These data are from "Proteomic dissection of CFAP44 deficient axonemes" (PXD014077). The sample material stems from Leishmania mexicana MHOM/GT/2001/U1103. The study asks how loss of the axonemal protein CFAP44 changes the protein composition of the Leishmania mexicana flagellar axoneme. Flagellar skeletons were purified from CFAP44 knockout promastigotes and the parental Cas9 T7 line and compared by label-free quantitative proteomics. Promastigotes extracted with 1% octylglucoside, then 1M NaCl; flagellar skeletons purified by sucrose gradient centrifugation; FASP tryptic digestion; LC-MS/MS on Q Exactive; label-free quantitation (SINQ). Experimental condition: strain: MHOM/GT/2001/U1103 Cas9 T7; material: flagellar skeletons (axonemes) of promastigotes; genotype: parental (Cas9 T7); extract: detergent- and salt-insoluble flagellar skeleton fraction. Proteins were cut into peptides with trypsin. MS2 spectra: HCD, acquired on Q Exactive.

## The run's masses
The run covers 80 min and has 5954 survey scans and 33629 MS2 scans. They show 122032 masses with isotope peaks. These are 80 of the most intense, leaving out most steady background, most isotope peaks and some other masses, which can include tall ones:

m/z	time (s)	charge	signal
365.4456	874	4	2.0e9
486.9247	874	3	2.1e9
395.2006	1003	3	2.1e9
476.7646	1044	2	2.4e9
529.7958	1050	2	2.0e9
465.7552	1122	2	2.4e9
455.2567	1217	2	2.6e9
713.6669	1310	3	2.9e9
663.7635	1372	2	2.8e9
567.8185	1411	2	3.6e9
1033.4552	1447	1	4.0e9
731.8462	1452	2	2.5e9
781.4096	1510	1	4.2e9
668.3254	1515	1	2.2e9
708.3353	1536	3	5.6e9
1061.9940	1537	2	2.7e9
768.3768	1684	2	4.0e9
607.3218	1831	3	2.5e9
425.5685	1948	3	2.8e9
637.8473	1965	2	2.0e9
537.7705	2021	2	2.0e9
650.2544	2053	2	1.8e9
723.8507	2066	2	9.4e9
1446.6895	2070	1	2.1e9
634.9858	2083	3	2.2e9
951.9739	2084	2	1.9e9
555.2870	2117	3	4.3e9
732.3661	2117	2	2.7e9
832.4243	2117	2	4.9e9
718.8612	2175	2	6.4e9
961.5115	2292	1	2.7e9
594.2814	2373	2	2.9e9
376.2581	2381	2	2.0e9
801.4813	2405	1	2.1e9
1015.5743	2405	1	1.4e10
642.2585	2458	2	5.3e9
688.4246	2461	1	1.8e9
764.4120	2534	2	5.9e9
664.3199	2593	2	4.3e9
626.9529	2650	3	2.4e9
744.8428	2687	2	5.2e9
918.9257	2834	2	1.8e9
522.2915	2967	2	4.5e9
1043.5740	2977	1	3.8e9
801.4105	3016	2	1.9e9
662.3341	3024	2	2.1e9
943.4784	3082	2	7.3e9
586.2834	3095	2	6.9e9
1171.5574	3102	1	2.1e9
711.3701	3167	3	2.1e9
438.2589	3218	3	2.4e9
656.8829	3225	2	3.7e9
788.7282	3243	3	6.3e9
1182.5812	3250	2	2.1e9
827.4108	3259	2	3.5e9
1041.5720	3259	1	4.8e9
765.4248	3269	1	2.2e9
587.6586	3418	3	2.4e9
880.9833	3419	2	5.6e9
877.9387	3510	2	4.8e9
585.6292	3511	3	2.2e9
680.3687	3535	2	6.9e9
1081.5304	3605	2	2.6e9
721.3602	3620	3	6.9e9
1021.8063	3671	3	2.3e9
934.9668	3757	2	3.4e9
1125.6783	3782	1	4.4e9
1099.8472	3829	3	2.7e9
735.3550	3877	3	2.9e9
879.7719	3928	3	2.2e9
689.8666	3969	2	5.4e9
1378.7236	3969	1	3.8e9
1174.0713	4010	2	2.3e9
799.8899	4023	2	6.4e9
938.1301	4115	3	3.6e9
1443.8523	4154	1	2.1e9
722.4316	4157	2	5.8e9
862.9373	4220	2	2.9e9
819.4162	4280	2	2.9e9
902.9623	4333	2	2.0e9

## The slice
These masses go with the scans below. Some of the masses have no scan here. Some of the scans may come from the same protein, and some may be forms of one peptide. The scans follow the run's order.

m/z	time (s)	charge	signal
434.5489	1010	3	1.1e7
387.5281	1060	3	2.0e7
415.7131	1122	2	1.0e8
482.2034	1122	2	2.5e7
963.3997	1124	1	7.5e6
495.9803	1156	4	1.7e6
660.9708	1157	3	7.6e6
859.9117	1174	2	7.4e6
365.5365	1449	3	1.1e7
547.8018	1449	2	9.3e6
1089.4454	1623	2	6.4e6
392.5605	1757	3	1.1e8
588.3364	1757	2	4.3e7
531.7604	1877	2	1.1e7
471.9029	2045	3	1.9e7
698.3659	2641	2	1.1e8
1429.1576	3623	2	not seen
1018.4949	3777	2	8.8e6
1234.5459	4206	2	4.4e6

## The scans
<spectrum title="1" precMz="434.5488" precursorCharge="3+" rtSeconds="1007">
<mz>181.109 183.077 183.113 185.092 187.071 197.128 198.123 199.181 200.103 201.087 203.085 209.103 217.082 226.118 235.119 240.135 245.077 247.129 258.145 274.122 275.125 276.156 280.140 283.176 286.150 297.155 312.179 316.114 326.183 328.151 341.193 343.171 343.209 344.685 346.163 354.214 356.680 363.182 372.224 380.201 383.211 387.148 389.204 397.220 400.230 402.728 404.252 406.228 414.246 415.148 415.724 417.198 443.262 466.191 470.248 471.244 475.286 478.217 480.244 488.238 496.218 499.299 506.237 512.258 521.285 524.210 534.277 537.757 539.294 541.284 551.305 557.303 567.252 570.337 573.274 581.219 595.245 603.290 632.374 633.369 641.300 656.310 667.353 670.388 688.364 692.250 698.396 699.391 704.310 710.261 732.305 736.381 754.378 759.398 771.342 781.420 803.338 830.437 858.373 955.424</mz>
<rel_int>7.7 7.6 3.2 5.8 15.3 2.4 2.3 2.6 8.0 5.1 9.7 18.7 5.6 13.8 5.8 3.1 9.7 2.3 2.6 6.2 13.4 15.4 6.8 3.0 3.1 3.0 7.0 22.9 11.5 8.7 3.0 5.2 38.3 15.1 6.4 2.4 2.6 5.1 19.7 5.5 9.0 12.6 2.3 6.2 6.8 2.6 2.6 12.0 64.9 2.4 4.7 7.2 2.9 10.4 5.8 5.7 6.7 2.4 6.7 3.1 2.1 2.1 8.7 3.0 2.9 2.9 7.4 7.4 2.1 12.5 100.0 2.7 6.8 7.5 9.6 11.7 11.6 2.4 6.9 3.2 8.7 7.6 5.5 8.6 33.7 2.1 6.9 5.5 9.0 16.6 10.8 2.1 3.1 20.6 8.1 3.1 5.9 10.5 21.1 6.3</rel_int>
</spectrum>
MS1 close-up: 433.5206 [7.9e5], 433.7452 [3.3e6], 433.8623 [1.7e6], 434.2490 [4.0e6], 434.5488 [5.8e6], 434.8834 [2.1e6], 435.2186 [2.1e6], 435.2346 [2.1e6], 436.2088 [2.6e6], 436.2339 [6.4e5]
Annotation:
  551.305 y5+
  414.246 y4+
  343.209 y3+
  688.364 y6+
  316.114 internal ADE
  759.398 y7+
  276.156 y5++
  344.685 y6++
  387.148 internal ADEA
  326.183 y3-NH3+
  830.437 y8+
  573.274 y11++
  534.277 y5-NH3+
  537.757 y10++
  417.198 internal AAHH
  280.140 internal AAH
  480.244 y9++
  346.163 internal AHH
  397.220 y4-NH3+
  380.201 y7++
  415.724 y8++
  240.135 internal APA
Top hit: GVADEAAHHAPAR
Confidence: 99%
Probable second peptide in the scan: AMAAPSDDASAHR, charge 3, m/z 433.86; its peaks: b2+ 203.085, b3+ 274.122, y2+ 312.179, y4+ 470.248, y5+ 541.284, y6+ 656.310, y7+ 771.342, y8+ 858.373, y9+ 955.424

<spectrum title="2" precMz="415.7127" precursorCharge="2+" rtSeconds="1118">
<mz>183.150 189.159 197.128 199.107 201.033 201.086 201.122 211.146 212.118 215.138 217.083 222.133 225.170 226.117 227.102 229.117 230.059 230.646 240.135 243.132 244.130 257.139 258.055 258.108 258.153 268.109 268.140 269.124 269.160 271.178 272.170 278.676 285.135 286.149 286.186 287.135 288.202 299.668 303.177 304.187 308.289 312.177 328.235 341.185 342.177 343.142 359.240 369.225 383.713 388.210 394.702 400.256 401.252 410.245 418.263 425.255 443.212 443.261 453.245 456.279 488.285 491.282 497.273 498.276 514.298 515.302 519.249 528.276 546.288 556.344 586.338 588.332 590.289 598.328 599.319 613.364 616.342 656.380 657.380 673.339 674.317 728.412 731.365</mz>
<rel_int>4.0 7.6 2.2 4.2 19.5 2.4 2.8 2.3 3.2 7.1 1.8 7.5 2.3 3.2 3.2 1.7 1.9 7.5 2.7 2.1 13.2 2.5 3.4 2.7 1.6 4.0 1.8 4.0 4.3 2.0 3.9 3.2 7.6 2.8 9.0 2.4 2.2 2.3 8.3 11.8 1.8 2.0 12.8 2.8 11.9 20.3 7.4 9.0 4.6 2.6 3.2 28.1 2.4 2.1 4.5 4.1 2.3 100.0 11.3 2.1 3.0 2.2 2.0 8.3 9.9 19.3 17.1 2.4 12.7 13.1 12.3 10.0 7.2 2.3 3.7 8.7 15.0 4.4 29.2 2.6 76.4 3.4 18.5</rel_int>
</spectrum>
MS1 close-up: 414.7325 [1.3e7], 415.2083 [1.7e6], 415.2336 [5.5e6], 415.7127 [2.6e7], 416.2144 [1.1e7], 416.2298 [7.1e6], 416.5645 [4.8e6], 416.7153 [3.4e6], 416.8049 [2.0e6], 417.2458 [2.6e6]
Annotation: -
Top hit: unknown

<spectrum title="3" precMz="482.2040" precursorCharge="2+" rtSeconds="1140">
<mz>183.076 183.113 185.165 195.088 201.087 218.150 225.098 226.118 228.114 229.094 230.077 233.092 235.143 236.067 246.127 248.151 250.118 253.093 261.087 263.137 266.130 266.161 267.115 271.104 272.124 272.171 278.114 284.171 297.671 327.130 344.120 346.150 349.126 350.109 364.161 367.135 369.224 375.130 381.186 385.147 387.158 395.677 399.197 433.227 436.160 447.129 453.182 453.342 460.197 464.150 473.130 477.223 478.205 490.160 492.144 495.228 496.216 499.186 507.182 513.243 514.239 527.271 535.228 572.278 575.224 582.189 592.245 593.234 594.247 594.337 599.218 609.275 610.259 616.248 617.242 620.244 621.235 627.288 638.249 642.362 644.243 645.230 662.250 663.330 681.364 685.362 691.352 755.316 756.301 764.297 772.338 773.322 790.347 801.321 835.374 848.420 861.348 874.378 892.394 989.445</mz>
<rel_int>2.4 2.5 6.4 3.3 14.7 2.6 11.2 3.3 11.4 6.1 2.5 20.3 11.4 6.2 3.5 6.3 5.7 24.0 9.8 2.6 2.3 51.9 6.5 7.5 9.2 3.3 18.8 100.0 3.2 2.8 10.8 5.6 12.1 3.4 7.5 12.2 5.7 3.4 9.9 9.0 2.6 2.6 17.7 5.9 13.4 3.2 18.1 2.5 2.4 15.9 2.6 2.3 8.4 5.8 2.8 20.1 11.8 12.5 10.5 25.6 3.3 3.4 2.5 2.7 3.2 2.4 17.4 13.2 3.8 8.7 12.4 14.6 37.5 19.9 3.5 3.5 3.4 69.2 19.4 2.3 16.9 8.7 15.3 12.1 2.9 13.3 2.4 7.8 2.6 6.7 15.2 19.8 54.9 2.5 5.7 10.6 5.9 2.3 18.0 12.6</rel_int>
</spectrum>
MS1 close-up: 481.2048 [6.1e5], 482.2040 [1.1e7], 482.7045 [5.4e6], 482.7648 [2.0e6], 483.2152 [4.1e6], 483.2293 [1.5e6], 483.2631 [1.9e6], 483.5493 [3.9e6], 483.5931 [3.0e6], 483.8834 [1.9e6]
Annotation:
  284.171 y2+
  627.288 y5+
  790.347 y6+
  266.161 y2-H2O+
  610.259 y5-NH3+
  513.243 y4+
  495.228 y4-H2O+
  773.322 y6-NH3+
  399.197 y3+
  772.338 y6-H2O+
  609.275 y5-H2O+
  367.135 internal NDH
  496.216 y4-NH3+
  344.120 internal NND
  507.182 internal YNND
  381.186 y3-H2O+
  395.677 y6++
  387.158 y6-NH3++
Top hit: [+42.0106]-MYNNDHK
Confidence: 99%

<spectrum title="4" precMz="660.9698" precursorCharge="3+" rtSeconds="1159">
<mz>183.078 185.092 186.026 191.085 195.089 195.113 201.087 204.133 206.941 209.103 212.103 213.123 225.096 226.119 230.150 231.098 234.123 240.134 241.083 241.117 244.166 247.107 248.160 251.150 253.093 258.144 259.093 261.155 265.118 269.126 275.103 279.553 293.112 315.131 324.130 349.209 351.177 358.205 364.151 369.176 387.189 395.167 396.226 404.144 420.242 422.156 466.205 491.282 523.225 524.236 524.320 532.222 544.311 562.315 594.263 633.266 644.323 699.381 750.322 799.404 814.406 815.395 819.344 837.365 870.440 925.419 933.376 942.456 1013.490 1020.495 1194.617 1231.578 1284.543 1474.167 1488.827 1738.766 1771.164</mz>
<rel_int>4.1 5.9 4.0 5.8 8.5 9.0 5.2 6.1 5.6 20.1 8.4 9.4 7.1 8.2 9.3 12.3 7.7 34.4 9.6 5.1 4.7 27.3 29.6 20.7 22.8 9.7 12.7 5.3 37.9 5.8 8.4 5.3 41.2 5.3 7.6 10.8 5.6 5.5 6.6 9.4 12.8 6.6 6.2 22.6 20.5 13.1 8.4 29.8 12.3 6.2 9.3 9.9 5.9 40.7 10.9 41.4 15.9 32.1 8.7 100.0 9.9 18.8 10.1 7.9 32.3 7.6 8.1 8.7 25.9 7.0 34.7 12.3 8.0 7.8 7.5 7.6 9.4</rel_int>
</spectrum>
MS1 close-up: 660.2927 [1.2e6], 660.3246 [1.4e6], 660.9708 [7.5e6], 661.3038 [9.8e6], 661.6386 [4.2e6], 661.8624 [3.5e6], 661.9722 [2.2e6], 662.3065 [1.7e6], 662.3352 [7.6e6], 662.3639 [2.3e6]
Annotation:
  562.315 y6+
  240.134 b2-H2O+
  699.381 y7+
  491.282 y5+
  248.160 y2+
  1013.490 y10+
  404.144 internal EEY-H2O
  420.242 y4+
  422.156 internal EEY
  387.189 b3+
  1231.578 y12+
  349.209 y3+
  819.344 b7-H2O+
  814.406 y8+
  258.144 b2+
  369.176 b3-H2O+
  230.150 a2+
  942.456 y9+
  750.322 b6+
  837.365 b7+
  925.419 y9-NH3+
  324.130 internal DHA
  395.167 internal DHAA
  364.151 internal YEA
  544.311 y6-H2O+
  185.092 b3-H2O++
  351.177 internal HAAA
  315.131 internal AQD
  241.117 b2-NH3+
Top hit: KEEYEASMAQDHAAATTK
Confidence: 99%

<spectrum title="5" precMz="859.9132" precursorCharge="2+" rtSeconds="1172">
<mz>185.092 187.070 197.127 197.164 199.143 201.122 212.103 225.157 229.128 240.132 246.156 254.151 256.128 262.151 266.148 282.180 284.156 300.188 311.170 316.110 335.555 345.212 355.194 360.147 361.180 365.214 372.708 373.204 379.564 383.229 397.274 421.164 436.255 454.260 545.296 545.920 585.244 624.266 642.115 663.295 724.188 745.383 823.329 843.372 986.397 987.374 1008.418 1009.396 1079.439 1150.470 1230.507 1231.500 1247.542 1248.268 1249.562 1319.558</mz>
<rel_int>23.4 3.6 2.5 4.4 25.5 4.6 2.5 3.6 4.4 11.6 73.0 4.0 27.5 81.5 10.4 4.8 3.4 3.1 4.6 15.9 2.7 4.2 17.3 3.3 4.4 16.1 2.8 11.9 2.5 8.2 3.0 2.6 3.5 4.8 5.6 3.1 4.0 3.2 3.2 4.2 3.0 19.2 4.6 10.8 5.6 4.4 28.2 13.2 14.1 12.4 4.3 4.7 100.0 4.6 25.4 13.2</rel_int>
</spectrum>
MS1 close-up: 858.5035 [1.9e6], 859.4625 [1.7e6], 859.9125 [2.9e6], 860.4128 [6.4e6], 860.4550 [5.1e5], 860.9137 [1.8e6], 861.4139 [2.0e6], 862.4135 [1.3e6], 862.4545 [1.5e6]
Annotation:
  1247.542 y12+
  262.151 y2+
  1008.418 y9+
  199.143 b2+
  1079.439 y10+
  1150.470 y11+
  373.204 internal VTTA
  240.132 internal APA
  383.229 b4-H2O+
  454.260 b5-H2O+
  282.180 b3-H2O+
  1231.500 y12-NH3+ 13C
  201.122 internal VT
  823.329 y7+
  311.170 internal APAA
  1230.507 y12-NH3+
  663.295 y6+
  187.070 internal AD
  360.147 y3-NH3+
  624.266 y12++
  300.188 b3+
Top hit: VVTTAPAAGQC[+57.0215]NTADSR
Confidence: 99%

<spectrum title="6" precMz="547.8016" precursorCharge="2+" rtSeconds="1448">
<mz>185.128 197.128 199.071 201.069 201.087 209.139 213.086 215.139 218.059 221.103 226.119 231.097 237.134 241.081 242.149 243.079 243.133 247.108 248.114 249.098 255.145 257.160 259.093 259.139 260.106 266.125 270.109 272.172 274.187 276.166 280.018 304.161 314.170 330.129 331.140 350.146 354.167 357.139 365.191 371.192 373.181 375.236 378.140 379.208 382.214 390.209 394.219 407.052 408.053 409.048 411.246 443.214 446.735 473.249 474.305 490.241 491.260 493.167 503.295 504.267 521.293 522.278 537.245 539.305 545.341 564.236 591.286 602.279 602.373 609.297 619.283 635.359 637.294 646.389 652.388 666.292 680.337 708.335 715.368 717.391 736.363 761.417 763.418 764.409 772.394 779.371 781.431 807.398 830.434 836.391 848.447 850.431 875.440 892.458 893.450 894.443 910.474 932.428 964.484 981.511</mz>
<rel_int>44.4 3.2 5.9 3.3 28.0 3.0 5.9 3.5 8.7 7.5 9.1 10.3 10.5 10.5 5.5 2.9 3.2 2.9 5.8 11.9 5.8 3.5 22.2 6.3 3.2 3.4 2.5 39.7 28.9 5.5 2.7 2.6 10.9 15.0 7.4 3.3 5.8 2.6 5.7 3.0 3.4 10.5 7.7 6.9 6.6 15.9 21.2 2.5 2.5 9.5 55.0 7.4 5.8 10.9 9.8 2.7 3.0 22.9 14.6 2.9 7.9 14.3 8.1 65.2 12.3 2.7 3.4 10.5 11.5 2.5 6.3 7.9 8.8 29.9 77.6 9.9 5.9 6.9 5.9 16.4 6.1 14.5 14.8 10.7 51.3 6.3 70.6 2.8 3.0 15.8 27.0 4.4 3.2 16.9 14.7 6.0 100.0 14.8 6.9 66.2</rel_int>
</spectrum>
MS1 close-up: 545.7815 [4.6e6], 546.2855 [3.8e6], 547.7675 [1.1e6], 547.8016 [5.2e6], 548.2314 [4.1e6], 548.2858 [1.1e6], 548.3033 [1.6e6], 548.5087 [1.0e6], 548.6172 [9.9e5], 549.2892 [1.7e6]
Annotation:
  910.474 y7+
  652.388 y5+
  781.431 y6+
  981.511 y8+
  539.305 y4+
  411.246 y3+
  185.128 b2+
  274.187 y2+
  201.087 internal AE
  259.093 internal EE
  394.219 y3-NH3+
  892.458 y7-H2O+
  330.129 internal AEE
  763.418 y6-H2O+
  893.450 y7-NH3+
  522.278 y4-NH3+
  314.170 b3+
  764.409 y6-NH3+
  237.134 internal HV
  241.081 internal EE-H2O
  231.097 internal EE-CO
  635.359 y5-NH3+
  521.293 y4-H2O+
  443.214 b4+
  379.208 internal LQH
  964.484 y8-NH3+
  382.214 y6-H2O++
  446.735 y7-H2O++
  365.191 internal QHV
  242.149 internal LQ
  215.139 internal EL-CO
  257.160 y2-NH3+
  266.125 internal QH
  243.133 internal EL
  491.260 y8++
  209.139 internal HV-CO
  371.192 internal ELQ
Top hit: LAEELQHVR
Confidence: 99%

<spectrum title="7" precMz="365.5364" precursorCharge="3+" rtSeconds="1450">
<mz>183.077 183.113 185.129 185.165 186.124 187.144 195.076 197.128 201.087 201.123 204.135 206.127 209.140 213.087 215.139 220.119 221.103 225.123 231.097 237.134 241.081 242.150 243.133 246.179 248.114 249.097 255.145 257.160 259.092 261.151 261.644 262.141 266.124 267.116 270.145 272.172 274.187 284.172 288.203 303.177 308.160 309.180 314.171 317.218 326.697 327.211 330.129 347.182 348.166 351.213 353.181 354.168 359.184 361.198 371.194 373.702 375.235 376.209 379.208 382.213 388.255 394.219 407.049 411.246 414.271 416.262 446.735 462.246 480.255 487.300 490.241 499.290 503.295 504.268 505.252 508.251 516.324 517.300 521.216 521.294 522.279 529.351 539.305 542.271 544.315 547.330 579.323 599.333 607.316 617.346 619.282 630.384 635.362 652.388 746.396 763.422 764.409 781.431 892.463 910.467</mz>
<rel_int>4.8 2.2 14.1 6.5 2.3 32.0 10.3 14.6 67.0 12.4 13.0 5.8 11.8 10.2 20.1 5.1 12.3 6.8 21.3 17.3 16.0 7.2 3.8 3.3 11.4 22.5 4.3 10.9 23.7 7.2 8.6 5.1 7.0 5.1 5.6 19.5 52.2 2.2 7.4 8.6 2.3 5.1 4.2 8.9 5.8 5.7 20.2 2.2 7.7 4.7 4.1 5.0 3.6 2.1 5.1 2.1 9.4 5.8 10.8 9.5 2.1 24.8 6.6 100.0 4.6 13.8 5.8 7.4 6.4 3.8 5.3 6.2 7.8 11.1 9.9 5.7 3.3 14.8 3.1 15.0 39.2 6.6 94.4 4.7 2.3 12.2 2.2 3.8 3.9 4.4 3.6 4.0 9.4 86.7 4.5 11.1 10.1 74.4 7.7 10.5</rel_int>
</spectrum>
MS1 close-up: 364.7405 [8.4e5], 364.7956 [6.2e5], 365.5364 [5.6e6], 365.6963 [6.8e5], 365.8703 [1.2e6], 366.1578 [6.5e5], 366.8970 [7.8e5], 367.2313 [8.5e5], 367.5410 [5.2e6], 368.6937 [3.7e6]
Same neutral mass as scan 6, in a different charge state and at about the same time. Recurring here: that scan's b2+, b3+, y2+, y3+, y4+, y5+, y6+ and y7+.
Annotation:
  411.246 y3+
  539.305 y4+
  652.388 y5+
  781.431 y6+
  201.087 internal AE
  274.187 y2+
  522.279 y4-NH3+
  394.219 y3-NH3+
  259.092 internal EE
  231.097 internal EE-CO
  330.129 internal AEE
  215.139 internal EL-CO
  237.134 internal HV
  241.081 internal EE-H2O
  521.294 y4-H2O+
  185.129 b2+
  209.140 internal HV-CO
  763.422 y6-H2O+
  257.160 y2-NH3+
  379.208 internal LQH
  910.467 y7+
  764.409 y6-NH3+
  382.213 y6-H2O++
  635.362 y5-NH3+
  261.644 y4-NH3++
  892.463 y7-H2O+
  242.150 internal LQ
  261.151 y6+++
  266.124 internal QH
  225.123 internal EL-H2O
  446.735 y7-H2O++
  206.127 y3++
  326.697 y5++
  508.251 internal ELQH
  371.194 internal ELQ
  183.077 internal AE-H2O
  314.171 b3+
  353.181 internal ELQ-H2O
  243.133 internal EL
Top hit: LAEELQHVR
Confidence: 99%

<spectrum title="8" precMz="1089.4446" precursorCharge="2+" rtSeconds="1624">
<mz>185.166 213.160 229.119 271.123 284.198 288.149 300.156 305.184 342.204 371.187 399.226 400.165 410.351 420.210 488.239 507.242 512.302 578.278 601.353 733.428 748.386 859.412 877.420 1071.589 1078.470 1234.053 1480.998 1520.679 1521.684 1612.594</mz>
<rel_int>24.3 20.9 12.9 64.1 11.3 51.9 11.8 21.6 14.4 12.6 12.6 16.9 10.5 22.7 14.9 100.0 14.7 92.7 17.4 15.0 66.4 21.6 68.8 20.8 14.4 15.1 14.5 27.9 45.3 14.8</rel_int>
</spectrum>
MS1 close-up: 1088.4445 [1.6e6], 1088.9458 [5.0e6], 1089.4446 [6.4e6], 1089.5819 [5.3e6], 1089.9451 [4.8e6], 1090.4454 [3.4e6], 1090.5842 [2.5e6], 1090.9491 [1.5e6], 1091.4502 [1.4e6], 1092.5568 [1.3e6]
Annotation: -
Top hit: none found

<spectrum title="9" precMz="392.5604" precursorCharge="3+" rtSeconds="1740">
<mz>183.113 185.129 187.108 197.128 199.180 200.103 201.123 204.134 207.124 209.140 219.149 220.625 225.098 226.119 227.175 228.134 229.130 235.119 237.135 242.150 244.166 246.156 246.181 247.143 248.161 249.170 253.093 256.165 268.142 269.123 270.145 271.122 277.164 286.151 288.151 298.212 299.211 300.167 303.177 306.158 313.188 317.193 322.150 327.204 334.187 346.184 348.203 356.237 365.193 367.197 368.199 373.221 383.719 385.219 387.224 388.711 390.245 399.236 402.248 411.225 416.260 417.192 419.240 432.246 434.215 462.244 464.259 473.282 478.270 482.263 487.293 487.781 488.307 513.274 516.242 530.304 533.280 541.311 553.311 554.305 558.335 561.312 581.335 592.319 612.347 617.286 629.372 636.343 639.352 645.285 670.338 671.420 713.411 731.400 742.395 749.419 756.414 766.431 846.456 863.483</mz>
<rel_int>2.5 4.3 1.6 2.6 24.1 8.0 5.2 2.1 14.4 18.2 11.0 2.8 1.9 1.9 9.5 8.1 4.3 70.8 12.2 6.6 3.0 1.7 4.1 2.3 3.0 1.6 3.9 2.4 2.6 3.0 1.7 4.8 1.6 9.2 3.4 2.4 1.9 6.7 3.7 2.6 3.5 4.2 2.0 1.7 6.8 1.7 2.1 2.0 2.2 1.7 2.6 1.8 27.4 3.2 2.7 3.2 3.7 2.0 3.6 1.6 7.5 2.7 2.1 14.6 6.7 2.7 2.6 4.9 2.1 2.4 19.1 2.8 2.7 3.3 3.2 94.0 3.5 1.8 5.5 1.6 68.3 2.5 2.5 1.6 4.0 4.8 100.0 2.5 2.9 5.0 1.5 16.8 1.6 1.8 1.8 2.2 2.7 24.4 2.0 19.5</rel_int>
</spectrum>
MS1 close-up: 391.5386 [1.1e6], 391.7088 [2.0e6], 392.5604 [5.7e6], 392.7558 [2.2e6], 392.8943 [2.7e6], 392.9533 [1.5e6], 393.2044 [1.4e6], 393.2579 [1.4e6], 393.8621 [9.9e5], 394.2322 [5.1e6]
Annotation:
  629.372 y6+
  530.304 y5+
  235.119 internal PH
  383.719 y7++
  766.431 y7+
  863.483 y8+
  209.140 internal HV-CO
  432.246 y8++
  207.124 internal PH-CO
  237.135 internal HV
  286.151 y2-NH3+
  228.134 internal VQ
  200.103 b3+
  334.187 internal PHV
  473.282 y4+
  185.129 internal AL
  612.347 y6-NH3+
  303.177 y2+
  402.248 y3+
  313.188 b4+
  513.274 y5-NH3+
  385.219 y3-NH3+
  756.414 b9-H2O+
  462.244 internal PHVGA
  561.312 internal PHVGAV
  256.165 internal AAL
  365.193 internal HVGA
  348.203 internal LPH
  419.240 internal ALPH
  846.456 y8-NH3+
  327.204 internal VGAV
Top hit: GAALPHVGAVQR
Confidence: 99%
Probable second peptide in the scan: ILAAVAAR, charge 2, m/z 392.76; its peaks: b2+ 227.175, y2+ 246.156, b3+ 298.212, y3+ 317.193, y4+ 416.260, y6+ 558.335, y7+ 671.420

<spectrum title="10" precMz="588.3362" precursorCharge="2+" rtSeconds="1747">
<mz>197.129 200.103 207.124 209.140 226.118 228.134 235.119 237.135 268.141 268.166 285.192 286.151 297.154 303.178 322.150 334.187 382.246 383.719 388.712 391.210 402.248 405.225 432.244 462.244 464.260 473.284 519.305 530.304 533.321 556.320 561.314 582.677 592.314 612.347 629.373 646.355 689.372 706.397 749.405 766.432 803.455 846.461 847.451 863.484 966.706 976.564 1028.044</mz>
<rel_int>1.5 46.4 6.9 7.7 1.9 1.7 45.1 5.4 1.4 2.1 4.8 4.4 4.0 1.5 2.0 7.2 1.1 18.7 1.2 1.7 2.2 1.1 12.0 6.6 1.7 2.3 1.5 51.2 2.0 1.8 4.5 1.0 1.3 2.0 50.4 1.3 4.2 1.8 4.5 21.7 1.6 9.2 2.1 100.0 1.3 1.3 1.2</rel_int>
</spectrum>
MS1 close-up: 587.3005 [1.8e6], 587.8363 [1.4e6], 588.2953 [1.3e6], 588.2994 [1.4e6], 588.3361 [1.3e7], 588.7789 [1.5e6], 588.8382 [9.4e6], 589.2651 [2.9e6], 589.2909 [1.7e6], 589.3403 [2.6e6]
Same neutral mass as scan 9, in a different charge state and at about the same time. Shared peaks include scan 9's y3+, y4+, y5+, y6+, y7+, y7++, y8+ and y8++.
Annotation:
  863.484 y8+
  530.304 y5+
  629.373 y6+
  200.103 b3+
  235.119 internal PH
  766.432 y7+
  383.719 y7++
  432.244 y8++
  846.461 y8-NH3+
  209.140 internal HV-CO
  334.187 internal PHV
  207.124 internal PH-CO
  462.244 internal PHVGA
  237.135 internal HV
  561.314 internal PHVGAV
  749.405 y7-NH3+
  286.151 y2-NH3+
  473.284 y4+
  402.248 y3+
  612.347 y6-NH3+
  228.134 internal VQ
  391.210 internal PHVG
  303.178 y2+
  976.564 y9+
Top hit: GAALPHVGAVQR
Confidence: 99%

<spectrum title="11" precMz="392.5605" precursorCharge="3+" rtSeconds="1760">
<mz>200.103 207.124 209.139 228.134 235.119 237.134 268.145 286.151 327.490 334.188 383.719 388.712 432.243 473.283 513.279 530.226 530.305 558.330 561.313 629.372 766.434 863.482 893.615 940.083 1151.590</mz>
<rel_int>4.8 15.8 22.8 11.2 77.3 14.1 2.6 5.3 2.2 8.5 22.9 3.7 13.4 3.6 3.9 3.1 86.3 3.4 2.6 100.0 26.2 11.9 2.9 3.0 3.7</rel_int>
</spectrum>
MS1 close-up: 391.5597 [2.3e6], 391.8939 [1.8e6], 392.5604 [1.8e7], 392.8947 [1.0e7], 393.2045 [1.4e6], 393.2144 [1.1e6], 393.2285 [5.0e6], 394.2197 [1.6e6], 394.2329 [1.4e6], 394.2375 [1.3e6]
The same precursor as scan 9 and at about the same time. Recurring here: that scan's b3+, y4+, y5+, y6+, y7+, y7++, y8+ and y8++.
Annotation:
  629.372 y6+
  530.305 y5+
  235.119 internal PH
  766.434 y7+
  383.719 y7++
  209.139 internal HV-CO
  207.124 internal PH-CO
  237.134 internal HV
  432.243 y8++
  863.482 y8+
  228.134 internal VQ
  334.188 internal PHV
  286.151 y2-NH3+
  200.103 b3+
  513.279 y5-NH3+
  473.283 y4+
  561.313 internal PHVGAV
Top hit: GAALPHVGAVQR
Confidence: 99%

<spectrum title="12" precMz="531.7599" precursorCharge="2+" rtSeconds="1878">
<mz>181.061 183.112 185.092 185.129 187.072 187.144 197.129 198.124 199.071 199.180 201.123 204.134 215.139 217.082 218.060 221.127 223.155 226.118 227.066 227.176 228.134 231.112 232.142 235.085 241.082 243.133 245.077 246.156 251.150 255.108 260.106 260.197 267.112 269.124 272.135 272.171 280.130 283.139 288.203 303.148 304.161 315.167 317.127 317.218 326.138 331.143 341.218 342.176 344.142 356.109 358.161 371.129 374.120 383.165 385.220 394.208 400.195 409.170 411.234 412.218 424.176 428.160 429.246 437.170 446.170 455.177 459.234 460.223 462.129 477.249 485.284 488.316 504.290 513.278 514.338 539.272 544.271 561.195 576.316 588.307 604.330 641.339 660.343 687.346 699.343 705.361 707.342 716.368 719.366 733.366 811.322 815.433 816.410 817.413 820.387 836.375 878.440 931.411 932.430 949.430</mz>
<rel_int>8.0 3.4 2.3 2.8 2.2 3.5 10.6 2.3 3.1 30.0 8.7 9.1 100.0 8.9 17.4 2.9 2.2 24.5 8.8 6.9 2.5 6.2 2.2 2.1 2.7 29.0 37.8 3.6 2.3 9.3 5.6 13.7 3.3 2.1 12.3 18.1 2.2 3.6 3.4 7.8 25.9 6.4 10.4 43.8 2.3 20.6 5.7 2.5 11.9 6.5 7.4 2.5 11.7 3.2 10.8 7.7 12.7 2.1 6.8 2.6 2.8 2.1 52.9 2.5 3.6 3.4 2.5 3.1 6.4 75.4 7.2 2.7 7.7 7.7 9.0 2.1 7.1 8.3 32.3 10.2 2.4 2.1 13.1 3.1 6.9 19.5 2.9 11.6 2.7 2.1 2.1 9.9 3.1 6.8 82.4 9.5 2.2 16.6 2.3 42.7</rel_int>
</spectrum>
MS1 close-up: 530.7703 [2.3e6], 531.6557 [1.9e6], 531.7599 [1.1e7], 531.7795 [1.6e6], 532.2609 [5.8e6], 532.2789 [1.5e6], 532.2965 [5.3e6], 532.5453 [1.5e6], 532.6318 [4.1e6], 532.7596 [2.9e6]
Annotation:
  215.139 a2+
  820.387 y7+
  477.249 y4+
  317.218 y3+
  949.430 y8+
  245.077 internal ED
  576.316 y5+
  243.133 b2+
  331.143 internal C[+57.0215]GL
  705.361 y6+
  218.060 internal C[+57.0215]G
  931.411 y8-H2O+
  260.197 y2+
  344.142 internal DEV
  374.120 internal EDE
  317.127 internal VC[+57.0215]G
  217.082 internal ED-CO
  227.066 internal ED-H2O
  358.161 b3+
  356.109 internal EDE-H2O
  260.106 internal VC[+57.0215]
  446.170 internal EVC[+57.0215]G
  687.346 y6-H2O+
  460.223 y4-NH3+
Top hit: LEDEVC[+57.0215]GLK
Confidence: 99%

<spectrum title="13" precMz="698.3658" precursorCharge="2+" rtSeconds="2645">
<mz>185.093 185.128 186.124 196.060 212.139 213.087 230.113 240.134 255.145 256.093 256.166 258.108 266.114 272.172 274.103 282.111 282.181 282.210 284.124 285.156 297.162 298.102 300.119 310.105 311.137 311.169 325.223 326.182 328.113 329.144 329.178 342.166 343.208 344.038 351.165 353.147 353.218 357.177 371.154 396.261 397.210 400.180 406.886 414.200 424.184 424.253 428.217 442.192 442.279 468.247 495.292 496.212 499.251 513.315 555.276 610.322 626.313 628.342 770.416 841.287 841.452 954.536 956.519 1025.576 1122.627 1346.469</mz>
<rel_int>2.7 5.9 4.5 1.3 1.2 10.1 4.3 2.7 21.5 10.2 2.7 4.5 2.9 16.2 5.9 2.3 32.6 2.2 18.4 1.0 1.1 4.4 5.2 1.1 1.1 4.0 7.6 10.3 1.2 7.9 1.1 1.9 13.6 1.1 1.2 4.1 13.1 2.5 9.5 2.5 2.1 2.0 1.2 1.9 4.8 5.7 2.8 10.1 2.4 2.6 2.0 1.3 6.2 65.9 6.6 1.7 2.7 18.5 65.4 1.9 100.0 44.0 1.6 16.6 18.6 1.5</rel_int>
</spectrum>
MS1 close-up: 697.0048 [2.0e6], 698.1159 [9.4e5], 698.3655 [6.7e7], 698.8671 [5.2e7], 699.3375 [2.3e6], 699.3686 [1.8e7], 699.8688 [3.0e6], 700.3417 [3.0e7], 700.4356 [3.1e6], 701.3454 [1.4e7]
Annotation:
  841.452 y9+
  513.315 y5+
  770.416 y8+
  954.536 y10+
  282.181 internal PAL
  255.145 y2-NH3+
  1122.627 y12+
  628.342 y6+
  284.124 internal DPA
  1025.576 y11+
  272.172 y2+
  343.208 y3+
  353.218 internal PALA
  326.182 y3-NH3+
  256.093 b3-H2O+
  213.087 internal DP
  442.192 b5+
  371.154 b4+
  329.144 internal AAAD
  555.276 b6+
  185.128 internal AL
  274.103 b3+
  424.253 internal PALAA
  300.119 internal SDP
  424.184 b5-H2O+
  258.108 internal AAD
  353.147 b4-H2O+
  185.093 internal DP-CO
  256.166 internal ALA
  626.313 b7+
  357.177 internal ADAV
  442.279 y4+
  282.111 internal SDP-H2O
  397.210 internal DPAL
  495.292 internal PALAAA
  414.200 a5+
Top hit: ASDPALAAADAVAPR
Confidence: 99%

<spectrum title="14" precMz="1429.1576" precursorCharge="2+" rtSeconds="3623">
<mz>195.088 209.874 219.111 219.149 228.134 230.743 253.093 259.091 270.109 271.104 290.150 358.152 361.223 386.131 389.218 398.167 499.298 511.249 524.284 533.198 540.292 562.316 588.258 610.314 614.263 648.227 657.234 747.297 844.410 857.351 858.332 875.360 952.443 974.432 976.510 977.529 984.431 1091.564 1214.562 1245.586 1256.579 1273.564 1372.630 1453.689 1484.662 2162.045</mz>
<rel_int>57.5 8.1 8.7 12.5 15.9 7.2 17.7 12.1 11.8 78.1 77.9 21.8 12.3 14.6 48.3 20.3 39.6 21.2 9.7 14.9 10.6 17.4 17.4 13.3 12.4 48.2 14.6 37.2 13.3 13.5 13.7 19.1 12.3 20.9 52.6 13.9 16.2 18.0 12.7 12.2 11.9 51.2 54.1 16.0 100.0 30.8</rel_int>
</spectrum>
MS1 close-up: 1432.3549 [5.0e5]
Annotation:
  1484.662 y13+
  271.104 y2+
  290.150 b3+
  1372.630 b13+
  1273.564 b12+
  389.218 b4+
  648.227 y5+
  747.297 y6+
  511.249 internal PGDQI
  974.432 y8+
  398.167 internal PGDQ
  875.360 y7+
  253.093 y2-H2O+
  228.134 internal VQ
  533.198 y4+
  386.131 y3+
  858.332 y7-NH3+
  857.351 y7-H2O+
  361.223 a4+
  270.109 internal PGD
  219.111 internal AF
Top hit: AAFVIDSSNAC[+57.0215]HVPGDQIVQVDFDHD with an M+1 precursor
Confidence: 90%

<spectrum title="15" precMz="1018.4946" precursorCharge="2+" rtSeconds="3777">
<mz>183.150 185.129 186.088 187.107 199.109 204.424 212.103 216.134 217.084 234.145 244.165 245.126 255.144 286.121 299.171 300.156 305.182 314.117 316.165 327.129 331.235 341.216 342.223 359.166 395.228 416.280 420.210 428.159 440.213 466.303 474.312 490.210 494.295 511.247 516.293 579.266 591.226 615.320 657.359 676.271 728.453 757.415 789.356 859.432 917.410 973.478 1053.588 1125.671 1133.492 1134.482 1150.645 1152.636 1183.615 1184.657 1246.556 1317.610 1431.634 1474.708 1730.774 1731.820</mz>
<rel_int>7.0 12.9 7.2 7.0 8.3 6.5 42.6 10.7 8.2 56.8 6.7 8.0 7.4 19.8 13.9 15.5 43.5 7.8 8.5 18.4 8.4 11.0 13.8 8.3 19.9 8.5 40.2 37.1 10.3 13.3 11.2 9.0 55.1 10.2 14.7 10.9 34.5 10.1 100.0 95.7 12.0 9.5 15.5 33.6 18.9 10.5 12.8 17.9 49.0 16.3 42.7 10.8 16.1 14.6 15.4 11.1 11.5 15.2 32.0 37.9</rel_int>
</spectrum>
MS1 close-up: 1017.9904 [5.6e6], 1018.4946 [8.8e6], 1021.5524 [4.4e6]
Annotation:
  676.271 b6+
  234.145 y2+
  1133.492 b10+
  305.182 y3+
  420.210 y4+
  1730.774 b16+
  917.410 b8+
  300.156 internal ADL
  789.356 b7+
  1246.556 b11+
  299.171 internal LAN
  1431.634 b13+
  1317.610 b12+
  216.134 y2-H2O+
  490.210 b4+
  359.166 b3+
Top hit: SRDMADLQSELANALDASK with an M+1 precursor
Confidence: 99%

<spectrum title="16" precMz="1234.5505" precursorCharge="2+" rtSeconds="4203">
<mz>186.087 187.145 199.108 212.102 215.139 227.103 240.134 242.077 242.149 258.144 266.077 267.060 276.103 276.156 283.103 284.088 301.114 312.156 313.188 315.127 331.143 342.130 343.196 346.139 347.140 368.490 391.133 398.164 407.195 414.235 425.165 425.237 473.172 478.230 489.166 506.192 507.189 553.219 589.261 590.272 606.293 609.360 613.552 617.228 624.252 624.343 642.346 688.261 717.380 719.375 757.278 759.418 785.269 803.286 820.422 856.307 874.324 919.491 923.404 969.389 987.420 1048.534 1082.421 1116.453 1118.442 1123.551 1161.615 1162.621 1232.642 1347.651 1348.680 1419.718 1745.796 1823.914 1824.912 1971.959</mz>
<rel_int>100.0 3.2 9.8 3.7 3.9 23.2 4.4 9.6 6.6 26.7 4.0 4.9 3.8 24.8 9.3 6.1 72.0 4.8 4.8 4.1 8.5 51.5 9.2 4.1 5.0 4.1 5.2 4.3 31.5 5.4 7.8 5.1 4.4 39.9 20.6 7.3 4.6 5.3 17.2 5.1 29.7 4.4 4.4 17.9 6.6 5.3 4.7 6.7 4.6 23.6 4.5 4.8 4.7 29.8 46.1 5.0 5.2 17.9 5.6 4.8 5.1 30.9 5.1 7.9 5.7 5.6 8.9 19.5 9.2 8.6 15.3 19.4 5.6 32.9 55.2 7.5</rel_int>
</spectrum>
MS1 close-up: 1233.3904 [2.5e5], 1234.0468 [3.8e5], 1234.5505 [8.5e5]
Annotation:
  186.087 b2+
  301.114 b3+
  342.130 internal PED
  820.422 y7+
  478.230 y4+
  407.195 y3+
  1048.534 y9+
  606.293 y5+
  258.144 y2-H2O+
  276.156 y2+
  719.375 y6+
  227.103 internal PE
  489.166 internal PEDM[+15.9949]
  1162.621 y10+ 13C
  919.491 y8+
  589.261 y5-NH3+
  199.108 internal PE-CO
  283.103 b3-H2O+
  343.196 internal TLQ
  1161.615 y10+
  331.143 internal QAM
  688.261 internal PEDM[+15.9949]QA
  242.149 internal LQ
  284.088 b3-NH3+
  414.235 internal TLQA
  856.307 b8-CH4SO+
  347.140 internal M[+15.9949]QA
  313.188 internal LQA
  473.172 internal DMPE
  315.127 internal QAD
  215.139 internal TL
  276.103 internal M[+15.9949]Q
  187.145 internal TL-CO
Top hit: NADMPEDM[+15.9949]QADAIEVTLQAMEK with an M+2 precursor
Confidence: 95%

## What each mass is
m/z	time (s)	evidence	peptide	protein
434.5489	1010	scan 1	GVADEAAHHAPAR	Flagellar attachment zone protein (E9B4N7)
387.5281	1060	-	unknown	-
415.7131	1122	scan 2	unknown	-
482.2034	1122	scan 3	[+42.0106]-MYNNDHK	Dynein light chain (E9B2E4)
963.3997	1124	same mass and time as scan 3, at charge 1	[+42.0106]-MYNNDHK	Dynein light chain (E9B2E4)
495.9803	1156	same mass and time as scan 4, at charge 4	KEEYEASMAQDHAAATTK	Cyclin-e binding protein 1-like protein (E9AT37)
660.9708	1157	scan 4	KEEYEASMAQDHAAATTK	Cyclin-e binding protein 1-like protein (E9AT37)
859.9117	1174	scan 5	VVTTAPAAGQC[+57.0215]NTADSR	Cyclin-e binding protein 1-like protein (E9AT37)
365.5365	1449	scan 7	LAEELQHVR	Flagellar attachment zone protein (E9B4N7)
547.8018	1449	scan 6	LAEELQHVR	Flagellar attachment zone protein (E9B4N7)
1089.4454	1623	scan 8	unknown	-
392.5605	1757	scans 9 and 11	GAALPHVGAVQR	Flagellar attachment zone protein (E9B4N7)
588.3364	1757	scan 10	GAALPHVGAVQR	Flagellar attachment zone protein (E9B4N7)
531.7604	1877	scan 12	LEDEVC[+57.0215]GLK	Flagellar attachment zone protein (E9B4N7)
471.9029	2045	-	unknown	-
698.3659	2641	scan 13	ASDPALAAADAVAPR	Flagellar attachment zone protein (E9B4N7)
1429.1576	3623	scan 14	AAFVIDSSNAC[+57.0215]HVPGDQIVQVDFDHD with an M+1 precursor	Flagellar attachment zone protein (E9B4N7)
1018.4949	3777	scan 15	SRDMADLQSELANALDASK with an M+1 precursor	Flagellar attachment zone protein (E9B4N7)
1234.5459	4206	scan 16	NADMPEDM[+15.9949]QADAIEVTLQAMEK with an M+2 precursor	Dynein light chain (E9B2E4)

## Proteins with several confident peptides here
- Scans 1, 6, 7, 9, 10, 11, 12, 13, 14 and 15: 7 peptides of Flagellar attachment zone protein (LMXM_33_0680, E9B4N7). These scans cover residues 470-484, 488-499, 888-909, 934-942, 1019-1037 and 1099-1124 of its 1124 residues.
- Scans 3 and 16: 2 peptides of Dynein light chain (LMXM_31_0230, E9B2E4). These scans cover residues 1-7 and 12-33 of its 91 residues.
- Scans 4 and 5: 2 peptides of Cyclin-e binding protein 1-like protein (LMXM_36_2600, E9AT37). These scans cover residues 346-363 and 581-597 of its 720 residues.